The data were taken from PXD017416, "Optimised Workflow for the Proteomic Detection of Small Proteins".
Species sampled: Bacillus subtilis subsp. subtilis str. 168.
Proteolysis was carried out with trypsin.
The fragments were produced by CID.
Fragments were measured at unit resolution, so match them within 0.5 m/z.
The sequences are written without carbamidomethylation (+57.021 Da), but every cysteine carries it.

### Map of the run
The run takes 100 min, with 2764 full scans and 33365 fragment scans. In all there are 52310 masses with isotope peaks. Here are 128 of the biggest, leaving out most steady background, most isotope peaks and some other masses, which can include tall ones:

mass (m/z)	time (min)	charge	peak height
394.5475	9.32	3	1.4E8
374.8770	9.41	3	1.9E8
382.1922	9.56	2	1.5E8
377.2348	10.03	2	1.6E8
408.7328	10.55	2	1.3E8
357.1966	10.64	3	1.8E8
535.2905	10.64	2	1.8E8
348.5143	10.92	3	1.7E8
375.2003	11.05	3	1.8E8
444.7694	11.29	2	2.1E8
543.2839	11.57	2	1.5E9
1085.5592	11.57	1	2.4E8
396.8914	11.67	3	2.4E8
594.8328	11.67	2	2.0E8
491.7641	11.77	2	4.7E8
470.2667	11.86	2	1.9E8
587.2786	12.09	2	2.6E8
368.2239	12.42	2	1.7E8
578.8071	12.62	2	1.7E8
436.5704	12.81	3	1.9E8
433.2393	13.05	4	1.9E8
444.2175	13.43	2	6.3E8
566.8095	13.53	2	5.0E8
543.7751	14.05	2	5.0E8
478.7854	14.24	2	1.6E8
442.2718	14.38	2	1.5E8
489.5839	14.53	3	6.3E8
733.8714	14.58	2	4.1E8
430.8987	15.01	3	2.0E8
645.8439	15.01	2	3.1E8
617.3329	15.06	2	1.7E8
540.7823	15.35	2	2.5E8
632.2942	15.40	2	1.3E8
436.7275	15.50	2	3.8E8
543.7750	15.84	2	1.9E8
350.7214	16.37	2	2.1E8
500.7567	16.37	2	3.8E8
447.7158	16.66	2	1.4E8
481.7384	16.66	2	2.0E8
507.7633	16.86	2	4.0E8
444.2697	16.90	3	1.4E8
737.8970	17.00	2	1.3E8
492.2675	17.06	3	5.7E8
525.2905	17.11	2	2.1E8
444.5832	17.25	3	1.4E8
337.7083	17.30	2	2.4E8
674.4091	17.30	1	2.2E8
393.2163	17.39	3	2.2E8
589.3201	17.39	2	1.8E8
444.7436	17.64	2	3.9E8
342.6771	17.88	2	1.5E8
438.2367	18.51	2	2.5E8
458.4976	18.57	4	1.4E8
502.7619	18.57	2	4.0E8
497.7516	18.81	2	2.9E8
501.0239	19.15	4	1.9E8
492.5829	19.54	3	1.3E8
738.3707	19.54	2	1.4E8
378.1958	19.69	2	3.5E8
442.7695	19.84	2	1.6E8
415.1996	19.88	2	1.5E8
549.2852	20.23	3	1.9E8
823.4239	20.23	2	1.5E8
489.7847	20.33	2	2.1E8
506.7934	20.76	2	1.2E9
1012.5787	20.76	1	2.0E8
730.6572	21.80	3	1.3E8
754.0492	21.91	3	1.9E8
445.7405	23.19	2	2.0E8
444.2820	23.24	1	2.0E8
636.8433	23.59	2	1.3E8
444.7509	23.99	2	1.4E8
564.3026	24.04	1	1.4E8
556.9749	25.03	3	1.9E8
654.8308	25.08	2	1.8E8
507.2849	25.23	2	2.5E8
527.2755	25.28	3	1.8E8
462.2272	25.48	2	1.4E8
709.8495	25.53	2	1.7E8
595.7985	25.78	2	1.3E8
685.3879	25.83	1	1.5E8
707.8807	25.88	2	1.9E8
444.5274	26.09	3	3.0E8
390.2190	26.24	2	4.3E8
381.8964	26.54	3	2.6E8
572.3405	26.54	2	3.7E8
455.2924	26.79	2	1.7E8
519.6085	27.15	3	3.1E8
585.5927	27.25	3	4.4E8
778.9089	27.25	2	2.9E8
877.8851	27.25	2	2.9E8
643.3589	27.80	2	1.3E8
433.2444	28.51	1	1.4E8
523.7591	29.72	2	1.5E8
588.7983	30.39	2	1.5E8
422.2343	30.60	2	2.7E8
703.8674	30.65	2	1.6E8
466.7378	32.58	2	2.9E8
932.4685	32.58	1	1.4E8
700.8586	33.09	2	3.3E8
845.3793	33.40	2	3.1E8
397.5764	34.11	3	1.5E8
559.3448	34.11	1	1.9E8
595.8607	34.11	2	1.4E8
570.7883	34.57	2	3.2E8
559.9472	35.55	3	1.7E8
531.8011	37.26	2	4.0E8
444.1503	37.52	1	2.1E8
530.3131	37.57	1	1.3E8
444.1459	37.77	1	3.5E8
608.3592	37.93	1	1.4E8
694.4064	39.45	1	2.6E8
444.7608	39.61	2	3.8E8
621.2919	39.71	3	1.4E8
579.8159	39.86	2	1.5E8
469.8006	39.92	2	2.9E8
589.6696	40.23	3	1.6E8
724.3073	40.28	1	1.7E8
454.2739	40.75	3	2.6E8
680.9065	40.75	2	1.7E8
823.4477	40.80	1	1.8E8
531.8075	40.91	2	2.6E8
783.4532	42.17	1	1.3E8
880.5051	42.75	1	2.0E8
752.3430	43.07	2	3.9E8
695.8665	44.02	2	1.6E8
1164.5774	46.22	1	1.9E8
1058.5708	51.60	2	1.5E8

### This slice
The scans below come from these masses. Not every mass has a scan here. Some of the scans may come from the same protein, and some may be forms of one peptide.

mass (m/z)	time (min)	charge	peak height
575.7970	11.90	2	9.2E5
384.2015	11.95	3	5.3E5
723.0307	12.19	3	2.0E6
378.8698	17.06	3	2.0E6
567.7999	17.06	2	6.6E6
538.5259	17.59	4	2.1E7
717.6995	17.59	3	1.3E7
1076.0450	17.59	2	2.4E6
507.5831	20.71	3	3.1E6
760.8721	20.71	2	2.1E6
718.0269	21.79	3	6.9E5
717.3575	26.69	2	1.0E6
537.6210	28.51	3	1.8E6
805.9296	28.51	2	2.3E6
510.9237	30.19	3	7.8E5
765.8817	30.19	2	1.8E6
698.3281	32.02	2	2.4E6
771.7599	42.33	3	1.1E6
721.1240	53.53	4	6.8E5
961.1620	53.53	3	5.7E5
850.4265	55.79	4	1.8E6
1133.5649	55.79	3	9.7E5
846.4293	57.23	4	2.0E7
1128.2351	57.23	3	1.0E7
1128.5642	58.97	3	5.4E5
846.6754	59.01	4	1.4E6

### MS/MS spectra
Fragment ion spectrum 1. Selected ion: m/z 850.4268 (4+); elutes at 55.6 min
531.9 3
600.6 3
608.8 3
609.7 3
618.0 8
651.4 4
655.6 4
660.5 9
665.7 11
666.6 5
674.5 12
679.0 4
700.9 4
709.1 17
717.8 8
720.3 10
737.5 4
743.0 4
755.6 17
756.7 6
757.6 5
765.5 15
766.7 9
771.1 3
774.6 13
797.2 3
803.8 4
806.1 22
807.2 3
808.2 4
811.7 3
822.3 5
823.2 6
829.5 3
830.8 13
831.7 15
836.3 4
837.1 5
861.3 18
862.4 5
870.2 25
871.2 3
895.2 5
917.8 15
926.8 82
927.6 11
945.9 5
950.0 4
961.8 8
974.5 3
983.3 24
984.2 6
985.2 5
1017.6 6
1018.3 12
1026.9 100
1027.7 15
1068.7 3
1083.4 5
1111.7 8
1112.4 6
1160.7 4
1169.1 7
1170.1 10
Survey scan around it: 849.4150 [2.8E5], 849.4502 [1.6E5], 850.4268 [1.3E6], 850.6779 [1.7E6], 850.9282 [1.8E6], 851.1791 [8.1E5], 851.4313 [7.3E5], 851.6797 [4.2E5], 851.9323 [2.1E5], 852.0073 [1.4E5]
Peptide call: GLEM[Oxidation]ASKNSQDGISLIQTAEGALTETHAILQR
Confidence: very high, 99%
Next best: nothing close
Explained peaks: b_12 2+ or y_17 3+ = 618.0, b_13 2+ = 674.5, b_14 2+ = 717.8, y_13 2+ or y_6-NH3 = 720.3, y_6 = 737.5, y_14 2+ = 755.6, b_15 2+ = 774.6, y_15 2+ = 806.1, b_16 2+ = 830.8, y_16 2+ = 870.2, y_17 2+ = 926.8, y_18 2+ = 983.3, y_19 2+ = 1026.9, y_21 2+ = 1111.7, y_22 2+ = 1169.1

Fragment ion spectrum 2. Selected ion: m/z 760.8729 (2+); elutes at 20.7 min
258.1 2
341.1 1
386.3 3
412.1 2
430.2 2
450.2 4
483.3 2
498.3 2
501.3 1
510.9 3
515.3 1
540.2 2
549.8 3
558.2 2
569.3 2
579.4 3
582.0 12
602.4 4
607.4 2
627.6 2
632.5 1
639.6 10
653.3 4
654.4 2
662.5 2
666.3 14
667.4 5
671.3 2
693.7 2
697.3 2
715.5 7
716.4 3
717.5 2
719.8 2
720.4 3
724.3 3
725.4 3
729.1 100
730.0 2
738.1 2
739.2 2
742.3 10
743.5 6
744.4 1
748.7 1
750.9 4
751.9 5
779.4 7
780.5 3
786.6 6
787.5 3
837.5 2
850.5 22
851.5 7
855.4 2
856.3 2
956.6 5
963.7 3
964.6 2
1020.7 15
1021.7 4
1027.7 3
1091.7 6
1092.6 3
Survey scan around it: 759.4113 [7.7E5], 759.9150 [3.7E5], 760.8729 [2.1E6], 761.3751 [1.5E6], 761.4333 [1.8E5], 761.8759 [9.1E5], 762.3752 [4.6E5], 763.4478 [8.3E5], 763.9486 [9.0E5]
Peptide call: AGDDAAGLAISEKM[Oxidation]R
Confidence: very high, 99%
Next best: nothing close
Explained peaks: b_5 = 430.2, y_3 = 450.2, y_9 2+ = 510.9, b_7-H2O = 540.2, b_7 = 558.2, y_4 = 579.4, y_11 2+ = 582.0, y_12 2+ = 639.6, b_8-H2O = 653.3, b_8-H2O M+1 = 654.4, y_5 = 666.3, y_5 M+1 = 667.4, b_8 = 671.3, b_9-H2O = 724.3, b_9 = 742.3, precursor-H2O 2+ = 751.9, y_6 = 779.4, y_6 M+1 = 780.5, y_7 = 850.5, y_7 M+1 = 851.5, b_10 = 855.4, y_8 = 963.7, y_8 M+1 = 964.6, y_9 = 1020.7, y_9 M+1 = 1021.7, y_10 = 1091.7, y_10 M+1 = 1092.6

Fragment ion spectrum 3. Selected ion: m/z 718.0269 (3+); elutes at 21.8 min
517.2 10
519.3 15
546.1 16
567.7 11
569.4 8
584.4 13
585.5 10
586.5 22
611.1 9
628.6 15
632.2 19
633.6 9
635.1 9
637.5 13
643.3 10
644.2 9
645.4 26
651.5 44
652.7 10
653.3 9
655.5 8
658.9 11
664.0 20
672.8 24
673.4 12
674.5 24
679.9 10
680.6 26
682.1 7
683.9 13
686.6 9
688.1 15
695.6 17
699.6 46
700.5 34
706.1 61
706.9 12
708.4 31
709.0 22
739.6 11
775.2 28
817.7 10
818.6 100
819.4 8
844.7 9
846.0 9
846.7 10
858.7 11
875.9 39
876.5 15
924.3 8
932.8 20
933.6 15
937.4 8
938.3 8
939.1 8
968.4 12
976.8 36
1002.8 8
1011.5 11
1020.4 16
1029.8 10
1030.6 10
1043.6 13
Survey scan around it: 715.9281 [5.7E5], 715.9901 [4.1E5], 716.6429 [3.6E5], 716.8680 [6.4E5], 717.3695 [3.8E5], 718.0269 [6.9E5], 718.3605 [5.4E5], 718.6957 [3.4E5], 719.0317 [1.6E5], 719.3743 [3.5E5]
Peptide call: LSSNN[Deamidated]SASQKNMEKLSSGLR
Confidence: low, 60%
Next best: LSSNNSASQ[Deamidated]KNMEKLSSGLR (very low, 15%); LSSN[Deamidated]NSASQKNMEKLSSGLR (very low, 10%); LSSNNSASQKN[Deamidated]MEKLSSGLR (very low, 5%)
Localization is not certain.
Explained peaks for the leading candidate: y_5 = 519.3, y_10 2+ = 567.7, y_6 or b_12 2+ = 632.2, y_18 3+ = 651.5, y_15 2+ = 818.6, y_16 2+ = 875.9, b_18 2+ or y_17 2+ = 932.8, y_18 2+ = 976.8, y_9 = 1020.4

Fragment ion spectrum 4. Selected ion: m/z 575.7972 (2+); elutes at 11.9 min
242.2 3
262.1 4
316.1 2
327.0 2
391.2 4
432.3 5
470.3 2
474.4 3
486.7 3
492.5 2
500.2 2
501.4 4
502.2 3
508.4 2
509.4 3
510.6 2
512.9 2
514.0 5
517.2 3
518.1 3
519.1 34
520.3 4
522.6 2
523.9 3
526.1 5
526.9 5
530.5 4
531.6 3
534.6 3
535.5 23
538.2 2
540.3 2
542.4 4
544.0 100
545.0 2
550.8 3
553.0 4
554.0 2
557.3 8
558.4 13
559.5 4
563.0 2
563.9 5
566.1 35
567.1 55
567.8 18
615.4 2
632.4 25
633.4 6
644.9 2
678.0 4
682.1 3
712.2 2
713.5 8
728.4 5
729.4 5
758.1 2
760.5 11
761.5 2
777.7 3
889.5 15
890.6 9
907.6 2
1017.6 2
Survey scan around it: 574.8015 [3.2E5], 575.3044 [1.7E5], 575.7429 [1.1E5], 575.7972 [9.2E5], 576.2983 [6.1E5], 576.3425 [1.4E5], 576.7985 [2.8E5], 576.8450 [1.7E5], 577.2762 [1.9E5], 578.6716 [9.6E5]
Peptide call: NM[Oxidation]EKLSSGLR
Confidence: high, 95%
Next best: nothing close
Explained peaks: b_2 = 262.1, b_3 = 391.2, y_4 = 432.3, b_4 = 519.1, b_4 M+1 = 520.3, precursor-H2O 2+ = 567.1, y_6 = 632.4, y_6 M+1 = 633.4, y_7 = 760.5, y_7 M+1 = 761.5, y_8 = 889.5, y_8 M+1 = 890.6

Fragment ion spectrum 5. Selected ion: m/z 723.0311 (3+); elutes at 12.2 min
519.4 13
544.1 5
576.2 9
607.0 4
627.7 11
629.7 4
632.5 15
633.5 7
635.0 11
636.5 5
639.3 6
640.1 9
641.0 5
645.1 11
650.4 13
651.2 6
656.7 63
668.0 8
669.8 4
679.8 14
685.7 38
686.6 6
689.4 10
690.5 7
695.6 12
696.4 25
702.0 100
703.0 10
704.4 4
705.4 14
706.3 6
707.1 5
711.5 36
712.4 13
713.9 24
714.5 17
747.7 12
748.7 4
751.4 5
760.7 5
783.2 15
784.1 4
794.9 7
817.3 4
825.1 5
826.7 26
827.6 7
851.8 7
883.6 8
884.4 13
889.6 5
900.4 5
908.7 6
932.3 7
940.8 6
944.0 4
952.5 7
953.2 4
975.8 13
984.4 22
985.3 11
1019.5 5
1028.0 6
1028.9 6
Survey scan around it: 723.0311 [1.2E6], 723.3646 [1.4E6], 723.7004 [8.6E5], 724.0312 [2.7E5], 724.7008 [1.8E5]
Peptide call: LSSNNSASQKNM[Oxidation]EKLSSGLR
Confidence: very high, 99%
Next best: nothing close
Explained peaks: y_5 = 519.4, y_10 2+ = 576.2, y_6 = 632.5, y_6 M+1 = 633.5, y_11 2+ or b_12 2+ = 640.1, y_18 3+ = 656.7, y_19 3+ = 685.7, y_13 2+ = 747.7, y_14 2+ = 783.2, y_15 2+ = 826.7, y_16 2+ = 883.6, y_18 2+ = 984.4

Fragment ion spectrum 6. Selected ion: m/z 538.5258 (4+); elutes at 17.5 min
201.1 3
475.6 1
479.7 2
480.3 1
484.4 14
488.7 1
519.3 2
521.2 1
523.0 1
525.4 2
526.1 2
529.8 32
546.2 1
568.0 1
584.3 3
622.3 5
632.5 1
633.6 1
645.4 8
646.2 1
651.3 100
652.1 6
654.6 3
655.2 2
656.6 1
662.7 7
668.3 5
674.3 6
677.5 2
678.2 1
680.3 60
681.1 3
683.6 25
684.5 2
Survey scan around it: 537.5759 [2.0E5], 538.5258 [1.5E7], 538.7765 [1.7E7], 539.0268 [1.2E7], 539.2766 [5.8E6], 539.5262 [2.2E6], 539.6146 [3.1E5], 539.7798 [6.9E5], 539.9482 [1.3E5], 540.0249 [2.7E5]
Peptide call: LSSNNSASQKNMEKLSSGLR
Confidence: high, 90%
Next best: nothing close
Explained peaks: b_2 = 201.1, y_18 3+ = 651.3, b_7 = 674.3, y_19 3+ = 680.3

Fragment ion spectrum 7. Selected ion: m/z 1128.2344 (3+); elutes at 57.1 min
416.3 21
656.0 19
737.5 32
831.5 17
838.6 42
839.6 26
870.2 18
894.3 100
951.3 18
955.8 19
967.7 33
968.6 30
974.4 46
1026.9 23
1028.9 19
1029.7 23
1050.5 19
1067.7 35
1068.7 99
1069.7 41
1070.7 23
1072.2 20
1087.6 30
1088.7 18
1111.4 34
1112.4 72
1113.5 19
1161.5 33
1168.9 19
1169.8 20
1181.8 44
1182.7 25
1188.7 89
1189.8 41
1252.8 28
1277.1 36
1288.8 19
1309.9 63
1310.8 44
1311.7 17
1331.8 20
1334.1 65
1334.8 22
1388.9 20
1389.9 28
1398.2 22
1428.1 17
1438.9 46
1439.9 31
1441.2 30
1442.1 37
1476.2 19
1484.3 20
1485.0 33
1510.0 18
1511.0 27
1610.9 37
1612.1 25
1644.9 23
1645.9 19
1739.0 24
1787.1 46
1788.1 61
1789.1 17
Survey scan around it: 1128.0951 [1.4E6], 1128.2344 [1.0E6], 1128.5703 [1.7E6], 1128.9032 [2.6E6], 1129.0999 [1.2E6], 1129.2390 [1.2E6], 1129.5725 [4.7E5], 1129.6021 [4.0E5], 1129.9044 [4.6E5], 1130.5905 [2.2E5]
Against scan 1, the neutral mass is about 16.00 Da lighter. Recurring here: that scan's y_6, y_16 2+ and y_19 2+.
Peptide call: GLEMASKNSQDGISLIQTAEGALTETHAILQR
Confidence: very high, 98%
Next best: nothing close
Explained peaks: y_3 or b_8 2+ = 416.3, y_6 = 737.5, b_8 = 831.5, y_7 = 838.6, y_7 M+1 = 839.6, y_16 2+ = 870.2, y_8 = 967.7, y_19 2+ = 1026.9, y_29 3+ or b_20-H2O 2+ = 1028.9, y_9 = 1068.7, y_9 M+1 = 1069.7, b_11 = 1161.5, y_10 = 1181.8, y_10 M+1 = 1182.7, y_11 = 1252.8, y_24 2+ = 1277.1, y_12 = 1309.9, y_12 M+1 = 1310.8, b_13 = 1331.8, y_25 2+ = 1334.1, y_26-H2O 2+ = 1388.9, y_26 2+ = 1398.2, b_28 2+ = 1428.1, y_13 = 1438.9, y_13 M+1 = 1439.9, y_27 2+ = 1441.2, b_29 2+ = 1484.3, y_14 = 1510.0, y_15 = 1610.9, y_15 M+1 = 1612.1, b_16 = 1644.9, b_16 M+1 = 1645.9, y_16 = 1739.0

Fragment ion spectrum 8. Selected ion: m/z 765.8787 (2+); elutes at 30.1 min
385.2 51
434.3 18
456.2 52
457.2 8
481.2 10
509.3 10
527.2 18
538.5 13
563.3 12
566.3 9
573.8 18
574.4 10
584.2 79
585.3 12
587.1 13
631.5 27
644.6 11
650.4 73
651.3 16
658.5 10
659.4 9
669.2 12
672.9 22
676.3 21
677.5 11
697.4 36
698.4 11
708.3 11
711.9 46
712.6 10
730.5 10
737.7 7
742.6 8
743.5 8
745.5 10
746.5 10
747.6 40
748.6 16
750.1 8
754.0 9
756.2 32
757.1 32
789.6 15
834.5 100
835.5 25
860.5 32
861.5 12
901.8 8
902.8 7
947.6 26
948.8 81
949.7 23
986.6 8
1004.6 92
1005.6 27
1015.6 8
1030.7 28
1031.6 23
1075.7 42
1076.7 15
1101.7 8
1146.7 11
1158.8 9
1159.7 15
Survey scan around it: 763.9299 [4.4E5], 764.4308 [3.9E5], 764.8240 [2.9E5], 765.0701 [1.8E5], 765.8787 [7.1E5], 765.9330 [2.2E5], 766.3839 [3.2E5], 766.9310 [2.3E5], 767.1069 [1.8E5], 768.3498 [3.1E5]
Peptide call: [Delta:H(2)C(2)]-AGDDAAGLAISEKMR
Confidence: high, 85%
Next best: nothing close
Explained peaks: b_4 = 385.2, y_3 = 434.3, b_5 = 456.2, b_5 M+1 = 457.2, b_6 = 527.2, y_10 2+ = 538.5, y_4 = 563.3, b_7-H2O = 566.3, b_7 = 584.2, b_7 M+1 = 585.3, y_12 2+ = 631.5, y_5 = 650.4, y_5 M+1 = 651.3, b_8 = 697.4, b_8 M+1 = 698.4, precursor-H2O 2+ = 757.1, y_7 = 834.5, y_7 M+1 = 835.5, y_8 = 947.6, y_9-H2O = 986.6, y_9 = 1004.6, y_9 M+1 = 1005.6, y_10 = 1075.7, y_10 M+1 = 1076.7, y_11 = 1146.7

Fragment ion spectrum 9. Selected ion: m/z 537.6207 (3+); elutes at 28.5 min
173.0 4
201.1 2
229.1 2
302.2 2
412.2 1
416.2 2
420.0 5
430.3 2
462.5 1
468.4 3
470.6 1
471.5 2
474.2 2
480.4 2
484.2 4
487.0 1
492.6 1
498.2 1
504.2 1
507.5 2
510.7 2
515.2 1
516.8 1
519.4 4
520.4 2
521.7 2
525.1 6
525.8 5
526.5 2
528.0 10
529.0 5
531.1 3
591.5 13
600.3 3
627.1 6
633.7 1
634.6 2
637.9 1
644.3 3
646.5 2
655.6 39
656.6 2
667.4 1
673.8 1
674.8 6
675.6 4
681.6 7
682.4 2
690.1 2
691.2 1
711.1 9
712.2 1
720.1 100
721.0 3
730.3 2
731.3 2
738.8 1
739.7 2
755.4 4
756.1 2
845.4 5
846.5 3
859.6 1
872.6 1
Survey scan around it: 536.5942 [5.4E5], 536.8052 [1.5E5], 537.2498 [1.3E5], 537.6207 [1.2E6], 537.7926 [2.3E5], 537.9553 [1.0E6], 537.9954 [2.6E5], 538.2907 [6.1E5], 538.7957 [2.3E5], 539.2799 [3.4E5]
Peptide call: TAEGALTETHAILQR
Confidence: very high, 99%
Next best: nothing close
Explained peaks: b_2 = 173.0, y_7 2+ = 420.0, y_8 2+ = 484.2, y_9-H2O 2+ = 525.8, y_10 2+ = 591.5, y_5 = 600.3, y_11 2+ = 627.1, b_7 = 644.3, y_12 2+ = 655.6, y_13-H2O 2+ or y_13-NH3 2+ = 711.1, y_13 2+ = 720.1

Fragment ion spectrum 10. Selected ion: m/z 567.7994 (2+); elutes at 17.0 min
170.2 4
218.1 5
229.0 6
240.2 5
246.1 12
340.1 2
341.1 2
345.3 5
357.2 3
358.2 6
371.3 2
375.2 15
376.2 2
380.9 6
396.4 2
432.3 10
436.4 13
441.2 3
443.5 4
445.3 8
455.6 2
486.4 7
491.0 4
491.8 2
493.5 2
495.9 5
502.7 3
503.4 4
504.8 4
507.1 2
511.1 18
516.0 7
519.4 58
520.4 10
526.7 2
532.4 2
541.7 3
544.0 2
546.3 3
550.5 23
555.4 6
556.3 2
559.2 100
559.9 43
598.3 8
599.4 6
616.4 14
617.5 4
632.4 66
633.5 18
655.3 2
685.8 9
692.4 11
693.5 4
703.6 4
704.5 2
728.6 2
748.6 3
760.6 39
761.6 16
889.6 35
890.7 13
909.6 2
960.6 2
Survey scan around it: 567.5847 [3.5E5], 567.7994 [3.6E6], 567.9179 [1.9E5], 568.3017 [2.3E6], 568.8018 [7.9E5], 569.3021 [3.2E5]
Against scan 4, the neutral mass is about 16.00 Da lighter. The peaks in common include scan 4's y_4, y_6, y_7 and y_8. Moved by the same mass: that scan's b_2 to 246.1, b_3 to 375.2, b_4 to 503.4.
Peptide call: NMEKLSSGLR
Confidence: very high, 99%
Next best: nothing close
Explained peaks: a_2 = 218.1, b_2 = 246.1, y_3 = 345.3, b_3-H2O = 357.2, b_3-NH3 = 358.2, b_3 = 375.2, b_3 M+1 = 376.2, y_7 2+ = 380.9, y_4 = 432.3, y_8-H2O 2+ = 436.4, y_8 2+ = 445.3, b_4-NH3 = 486.4, b_4 = 503.4, y_9 2+ = 511.1, y_5 = 519.4, y_5 M+1 = 520.4, precursor-H2O 2+ = 559.2, b_5-H2O = 598.3, b_5 = 616.4, b_5 M+1 = 617.5, y_6 = 632.4, y_6 M+1 = 633.5, y_7 = 760.6, y_7 M+1 = 761.6, y_8 = 889.6, y_8 M+1 = 890.7, b_9 = 960.6

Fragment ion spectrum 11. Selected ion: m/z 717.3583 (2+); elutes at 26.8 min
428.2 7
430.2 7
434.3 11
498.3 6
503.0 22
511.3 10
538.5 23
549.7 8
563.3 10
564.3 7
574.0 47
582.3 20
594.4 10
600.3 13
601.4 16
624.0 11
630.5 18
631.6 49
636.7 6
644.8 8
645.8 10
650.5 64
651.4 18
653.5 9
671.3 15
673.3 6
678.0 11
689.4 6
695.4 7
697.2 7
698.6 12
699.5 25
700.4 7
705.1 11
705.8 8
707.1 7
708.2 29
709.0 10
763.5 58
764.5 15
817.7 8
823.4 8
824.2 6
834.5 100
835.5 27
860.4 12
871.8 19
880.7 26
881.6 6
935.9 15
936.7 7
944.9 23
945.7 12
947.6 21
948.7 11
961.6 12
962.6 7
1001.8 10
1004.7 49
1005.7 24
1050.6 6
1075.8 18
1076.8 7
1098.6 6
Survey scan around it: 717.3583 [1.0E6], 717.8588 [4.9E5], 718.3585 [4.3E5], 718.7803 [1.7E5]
Against scan 2, this peptide measures about 87.03 Da lighter. Shifted by that mass, divided by the ion's charge: that scan's y_7 to 763.5 (y_6 here), y_10 to 1004.7 (y_9 here), y_11 2+ to 538.5 (y_10 2+ here).
Peptide call: GDDAAGLAISEKMR
Confidence: very high, 99%
Next best: nothing close
Explained peaks: b_5 = 430.2, y_3 = 434.3, y_9 2+ = 503.0, y_10 2+ = 538.5, y_4 = 563.3, y_11 2+ = 574.0, b_7-H2O = 582.3, b_7 = 600.3, y_12 2+ = 631.6, y_5 = 650.5, y_5 M+1 = 651.4, y_6 = 763.5, y_6 M+1 = 764.5, y_7 = 834.5, y_7 M+1 = 835.5, y_8 = 947.6, y_8 M+1 = 948.7, y_9 = 1004.7, y_9 M+1 = 1005.7

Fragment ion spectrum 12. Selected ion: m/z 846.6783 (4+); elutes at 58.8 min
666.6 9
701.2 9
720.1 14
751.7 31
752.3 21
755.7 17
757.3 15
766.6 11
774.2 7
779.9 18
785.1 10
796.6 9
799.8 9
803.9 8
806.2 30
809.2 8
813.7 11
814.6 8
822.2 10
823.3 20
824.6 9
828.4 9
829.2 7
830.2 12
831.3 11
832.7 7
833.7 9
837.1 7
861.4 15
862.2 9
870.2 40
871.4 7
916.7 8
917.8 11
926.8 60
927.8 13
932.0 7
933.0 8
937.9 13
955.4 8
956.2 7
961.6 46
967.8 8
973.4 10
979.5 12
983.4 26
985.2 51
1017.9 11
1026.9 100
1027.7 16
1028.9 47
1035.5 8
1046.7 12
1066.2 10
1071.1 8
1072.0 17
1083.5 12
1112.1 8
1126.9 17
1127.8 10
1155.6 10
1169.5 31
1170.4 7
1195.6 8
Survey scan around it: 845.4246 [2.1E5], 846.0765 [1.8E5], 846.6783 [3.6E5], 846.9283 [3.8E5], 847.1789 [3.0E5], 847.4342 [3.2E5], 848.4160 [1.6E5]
Relative to scan 1, this peptide measures about 14.99 Da lighter. Recurring here: scan 1's y_15 2+, y_16 2+, y_17 2+, y_19 2+, y_21 2+ and y_22 2+. Shifted by that mass, divided by the ion's charge: scan 1's b_13 2+ to 666.6, b_15 2+ to 766.6.
Peptide call: GLEMASKNSQDGISLIQ[Deamidated]TAEGALTETHAILQR
Confidence: moderate, 70%
Next best: GLEMASKNSQDGISLIQTAEGALTETHAILQ[Deamidated]R (very low, 15%)
Localization is not certain.
Explained peaks for the leading candidate: b_13 2+ = 666.6, b_15 2+ = 766.6, y_15 2+ = 806.2, y_16 2+ = 870.2, y_17 2+ = 926.8, b_18 2+ = 937.9, y_27 3+ = 961.6, b_19 2+ = 973.4, y_28 3+ = 985.2, y_19 2+ = 1026.9, y_29 3+ or b_20-H2O 2+ = 1028.9, y_20 2+ = 1083.5, y_21 2+ = 1112.1, y_22 2+ = 1169.5

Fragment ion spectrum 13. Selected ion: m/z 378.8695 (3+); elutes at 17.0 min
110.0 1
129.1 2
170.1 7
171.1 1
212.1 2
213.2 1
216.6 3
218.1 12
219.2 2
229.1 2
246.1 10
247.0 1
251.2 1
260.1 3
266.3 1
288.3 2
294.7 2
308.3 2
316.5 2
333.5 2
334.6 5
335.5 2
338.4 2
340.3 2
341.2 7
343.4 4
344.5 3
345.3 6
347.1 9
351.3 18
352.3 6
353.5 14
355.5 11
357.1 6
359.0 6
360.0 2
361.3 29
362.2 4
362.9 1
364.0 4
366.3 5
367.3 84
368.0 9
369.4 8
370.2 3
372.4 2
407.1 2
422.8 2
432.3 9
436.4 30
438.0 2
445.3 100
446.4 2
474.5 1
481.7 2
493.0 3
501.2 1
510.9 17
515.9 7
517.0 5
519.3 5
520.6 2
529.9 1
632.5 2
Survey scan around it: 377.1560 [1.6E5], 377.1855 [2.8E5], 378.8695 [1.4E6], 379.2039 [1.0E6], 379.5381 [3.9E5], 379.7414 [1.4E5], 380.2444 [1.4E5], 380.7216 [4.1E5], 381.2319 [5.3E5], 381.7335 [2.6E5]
Same neutral mass as scan 10, at another charge and at about the same time. Shared peaks include scan 10's b_2, y_3, y_4, y_5, y_8 2+ and y_9 2+.
Peptide call: NMEKLSSGLR
Confidence: very high, 99%
Next best: nothing close
Explained peaks: a_2 = 218.1, b_2-NH3 = 229.1, b_2 = 246.1, y_5 2+ = 260.1, y_3 = 345.3, a_3 = 347.1, b_3-H2O = 357.1, y_4 = 432.3, y_8-H2O 2+ = 436.4, y_8 2+ = 445.3, y_9 2+ = 510.9, y_5 = 519.3

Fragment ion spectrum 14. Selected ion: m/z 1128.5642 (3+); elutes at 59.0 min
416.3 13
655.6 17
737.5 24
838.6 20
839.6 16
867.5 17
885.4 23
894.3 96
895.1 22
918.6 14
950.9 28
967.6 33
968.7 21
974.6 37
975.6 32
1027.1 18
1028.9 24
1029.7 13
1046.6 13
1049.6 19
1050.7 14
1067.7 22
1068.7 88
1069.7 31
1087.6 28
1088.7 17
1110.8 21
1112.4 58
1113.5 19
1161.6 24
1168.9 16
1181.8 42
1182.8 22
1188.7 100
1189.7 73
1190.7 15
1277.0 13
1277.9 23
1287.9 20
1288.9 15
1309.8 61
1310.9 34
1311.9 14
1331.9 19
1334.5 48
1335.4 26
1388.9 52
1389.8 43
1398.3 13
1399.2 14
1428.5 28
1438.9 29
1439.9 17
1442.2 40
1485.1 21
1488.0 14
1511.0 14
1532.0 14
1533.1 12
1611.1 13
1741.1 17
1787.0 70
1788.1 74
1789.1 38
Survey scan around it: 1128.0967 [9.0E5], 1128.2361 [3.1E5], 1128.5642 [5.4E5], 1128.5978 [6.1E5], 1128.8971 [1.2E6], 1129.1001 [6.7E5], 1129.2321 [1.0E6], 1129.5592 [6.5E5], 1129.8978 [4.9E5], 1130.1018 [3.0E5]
Against scan 7, the neutral mass is about 0.99 Da heavier. Recurring here: that scan's y_9, y_10, y_12, y_13, y_15, y_19 2+, y_25 2+ and y_26 2+.
Peptide call: GLEMASKNSQDGISLIQ[Deamidated]TAEGALTETHAILQR
Confidence: high, 85%
Next best: nothing close
Explained peaks: y_3 = 416.3, y_12 2+ = 655.6, y_6 = 737.5, y_7 = 838.6, y_8 = 967.6, y_8 M+1 = 968.7, y_19 2+ = 1027.1, b_10 = 1046.6, y_9 = 1068.7, y_9 M+1 = 1069.7, y_21 2+ = 1112.4, b_11 = 1161.6, y_10 = 1181.8, y_10 M+1 = 1182.8, y_12 = 1309.8, y_12 M+1 = 1310.9, y_25 2+ = 1334.5, y_26 2+ = 1398.3, b_28 2+ = 1428.5, y_13 = 1438.9, y_13 M+1 = 1439.9, y_27 2+ = 1442.2, b_29 2+ = 1485.1, y_15 = 1611.1

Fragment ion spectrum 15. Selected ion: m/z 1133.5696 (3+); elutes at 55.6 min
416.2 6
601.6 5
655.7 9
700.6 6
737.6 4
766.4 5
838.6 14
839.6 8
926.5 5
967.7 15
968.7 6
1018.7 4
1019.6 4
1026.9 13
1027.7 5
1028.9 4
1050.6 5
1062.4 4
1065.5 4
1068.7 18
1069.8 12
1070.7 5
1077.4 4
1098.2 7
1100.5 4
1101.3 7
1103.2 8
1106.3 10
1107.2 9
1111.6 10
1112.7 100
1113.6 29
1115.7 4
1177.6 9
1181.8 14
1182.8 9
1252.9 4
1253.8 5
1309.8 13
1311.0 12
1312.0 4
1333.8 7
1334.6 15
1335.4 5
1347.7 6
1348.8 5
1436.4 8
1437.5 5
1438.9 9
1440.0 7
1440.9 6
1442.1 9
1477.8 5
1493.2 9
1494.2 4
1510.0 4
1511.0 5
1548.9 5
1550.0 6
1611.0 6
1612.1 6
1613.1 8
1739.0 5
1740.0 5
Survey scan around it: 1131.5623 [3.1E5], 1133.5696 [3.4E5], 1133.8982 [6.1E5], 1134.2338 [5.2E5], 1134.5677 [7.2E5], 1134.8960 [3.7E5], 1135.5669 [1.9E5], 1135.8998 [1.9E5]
The same neutral mass as scan 1, in a different charge state and at about the same time. The peaks in common include scan 1's y_6, y_19 2+ and y_21 2+.
Peptide call: GLEM[Oxidation]ASKNSQDGISLIQTAEGALTETHAILQR
Confidence: very high, 99%
Next best: nothing close
Explained peaks: y_3 = 416.2, y_12 2+ or y_18 3+ = 655.7, y_6 = 737.6, y_7 = 838.6, y_7 M+1 = 839.6, y_8 = 967.7, y_8 M+1 = 968.7, y_19 2+ = 1026.9, y_9 = 1068.7, y_9 M+1 = 1069.8, y_21 2+ = 1111.6, b_11 = 1177.6, y_10 = 1181.8, y_10 M+1 = 1182.8, y_11 = 1252.9, y_12 = 1309.8, y_12 M+1 = 1311.0, y_25 2+ = 1333.8, b_13 = 1347.7, b_13 M+1 = 1348.8, y_13 = 1438.9, y_13 M+1 = 1440.0, y_14 = 1510.0, y_14 M+1 = 1511.0, b_30 2+ = 1548.9, y_15 = 1611.0, y_15 M+1 = 1612.1, b_31 2+ = 1613.1, y_16 = 1739.0, y_16 M+1 = 1740.0

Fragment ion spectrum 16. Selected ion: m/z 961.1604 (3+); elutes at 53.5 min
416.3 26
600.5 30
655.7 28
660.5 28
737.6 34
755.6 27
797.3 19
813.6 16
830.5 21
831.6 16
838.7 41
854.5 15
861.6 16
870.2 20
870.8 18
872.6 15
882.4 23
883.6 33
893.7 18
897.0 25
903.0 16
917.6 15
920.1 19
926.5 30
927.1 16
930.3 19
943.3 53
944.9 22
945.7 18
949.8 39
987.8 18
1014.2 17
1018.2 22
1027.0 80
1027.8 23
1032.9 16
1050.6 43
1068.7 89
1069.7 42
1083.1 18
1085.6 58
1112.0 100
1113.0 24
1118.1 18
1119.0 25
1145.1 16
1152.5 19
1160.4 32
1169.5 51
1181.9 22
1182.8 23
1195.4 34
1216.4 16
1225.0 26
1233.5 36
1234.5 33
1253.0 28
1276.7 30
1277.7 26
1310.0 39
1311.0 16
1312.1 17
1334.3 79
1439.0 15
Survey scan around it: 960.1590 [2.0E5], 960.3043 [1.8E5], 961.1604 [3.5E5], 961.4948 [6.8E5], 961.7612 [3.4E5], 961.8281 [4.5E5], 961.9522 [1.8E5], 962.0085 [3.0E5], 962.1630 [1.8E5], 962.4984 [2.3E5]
Against scan 7, this peptide measures about 501.22 Da lighter. The peaks in common include scan 7's y_9, y_10, y_11, y_12, y_13, y_16 2+, y_19 2+ and y_24 2+. Moved by the same mass: that scan's b_11 to 660.5 (b_6 here), b_13 to 830.5 (b_8 here).
Peptide call: SKNSQDGISLIQTAEGALTETHAILQR
Confidence: very high, 99%
Next best: nothing close
Explained peaks: y_3 = 416.3, y_5 = 600.5, y_12 2+ = 655.7, b_6 = 660.5, y_6 = 737.6, y_14 2+ = 755.6, y_15-H2O 2+ = 797.3, b_8-NH3 = 813.6, b_8 = 830.5, y_7 = 838.7, y_16 2+ = 870.2, b_9 = 917.6, y_17 2+ or y_26-H2O 3+ = 926.5, y_19 2+ = 1027.0, y_9 = 1068.7, y_9 M+1 = 1069.7, y_21 2+ = 1112.0, y_22 2+ = 1169.5, y_10 = 1181.9, y_23 2+ = 1233.5, y_11 = 1253.0, y_24 2+ = 1276.7, y_12 = 1310.0, y_12 M+1 = 1311.0, y_13 = 1439.0

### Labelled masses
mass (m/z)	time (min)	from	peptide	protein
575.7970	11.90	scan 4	NM[Oxidation]EKLSSGLR	hag
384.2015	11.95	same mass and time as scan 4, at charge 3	NM[Oxidation]EKLSSGLR	hag
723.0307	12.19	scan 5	LSSNNSASQKNM[Oxidation]EKLSSGLR	hag
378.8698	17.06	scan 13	NMEKLSSGLR	hag
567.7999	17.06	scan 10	NMEKLSSGLR	hag
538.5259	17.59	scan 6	LSSNNSASQKNMEKLSSGLR	hag
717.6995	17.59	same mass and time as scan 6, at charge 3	LSSNNSASQKNMEKLSSGLR	hag
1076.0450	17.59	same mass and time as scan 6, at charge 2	LSSNNSASQKNMEKLSSGLR	hag
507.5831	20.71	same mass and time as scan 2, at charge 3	AGDDAAGLAISEKM[Oxidation]R	hag
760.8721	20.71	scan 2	AGDDAAGLAISEKM[Oxidation]R	hag
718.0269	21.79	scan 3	LSSNN[Deamidated]SASQKNMEKLSSGLR (site uncertain)	hag
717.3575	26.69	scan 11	GDDAAGLAISEKMR	hag
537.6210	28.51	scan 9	TAEGALTETHAILQR	hag
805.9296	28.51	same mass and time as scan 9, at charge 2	TAEGALTETHAILQR	hag
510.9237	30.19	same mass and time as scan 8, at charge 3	[Delta:H(2)C(2)]-AGDDAAGLAISEKMR	hag
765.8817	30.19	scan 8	[Delta:H(2)C(2)]-AGDDAAGLAISEKMR	hag
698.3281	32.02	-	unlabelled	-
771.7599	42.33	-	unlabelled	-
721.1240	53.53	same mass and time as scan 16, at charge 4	SKNSQDGISLIQTAEGALTETHAILQR	hag
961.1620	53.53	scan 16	SKNSQDGISLIQTAEGALTETHAILQR	hag
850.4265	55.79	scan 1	GLEM[Oxidation]ASKNSQDGISLIQTAEGALTETHAILQR	hag
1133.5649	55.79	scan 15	GLEM[Oxidation]ASKNSQDGISLIQTAEGALTETHAILQR	hag
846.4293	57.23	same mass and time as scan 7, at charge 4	GLEMASKNSQDGISLIQTAEGALTETHAILQR	hag
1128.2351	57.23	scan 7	GLEMASKNSQDGISLIQTAEGALTETHAILQR	hag
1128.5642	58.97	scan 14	GLEMASKNSQDGISLIQ[Deamidated]TAEGALTETHAILQR	hag
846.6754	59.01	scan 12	GLEMASKNSQDGISLIQ[Deamidated]TAEGALTETHAILQR (site uncertain)	hag

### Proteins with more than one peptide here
- Scans 1, 2, 3, 4, 5, 6, 7, 8, 9, 10, 11, 12, 13, 14, 15 and 16: 7 peptides of Flagellin (hag, P02968). These scans cover residues 16-35, 39-53 and 58-89 of its 304 residues.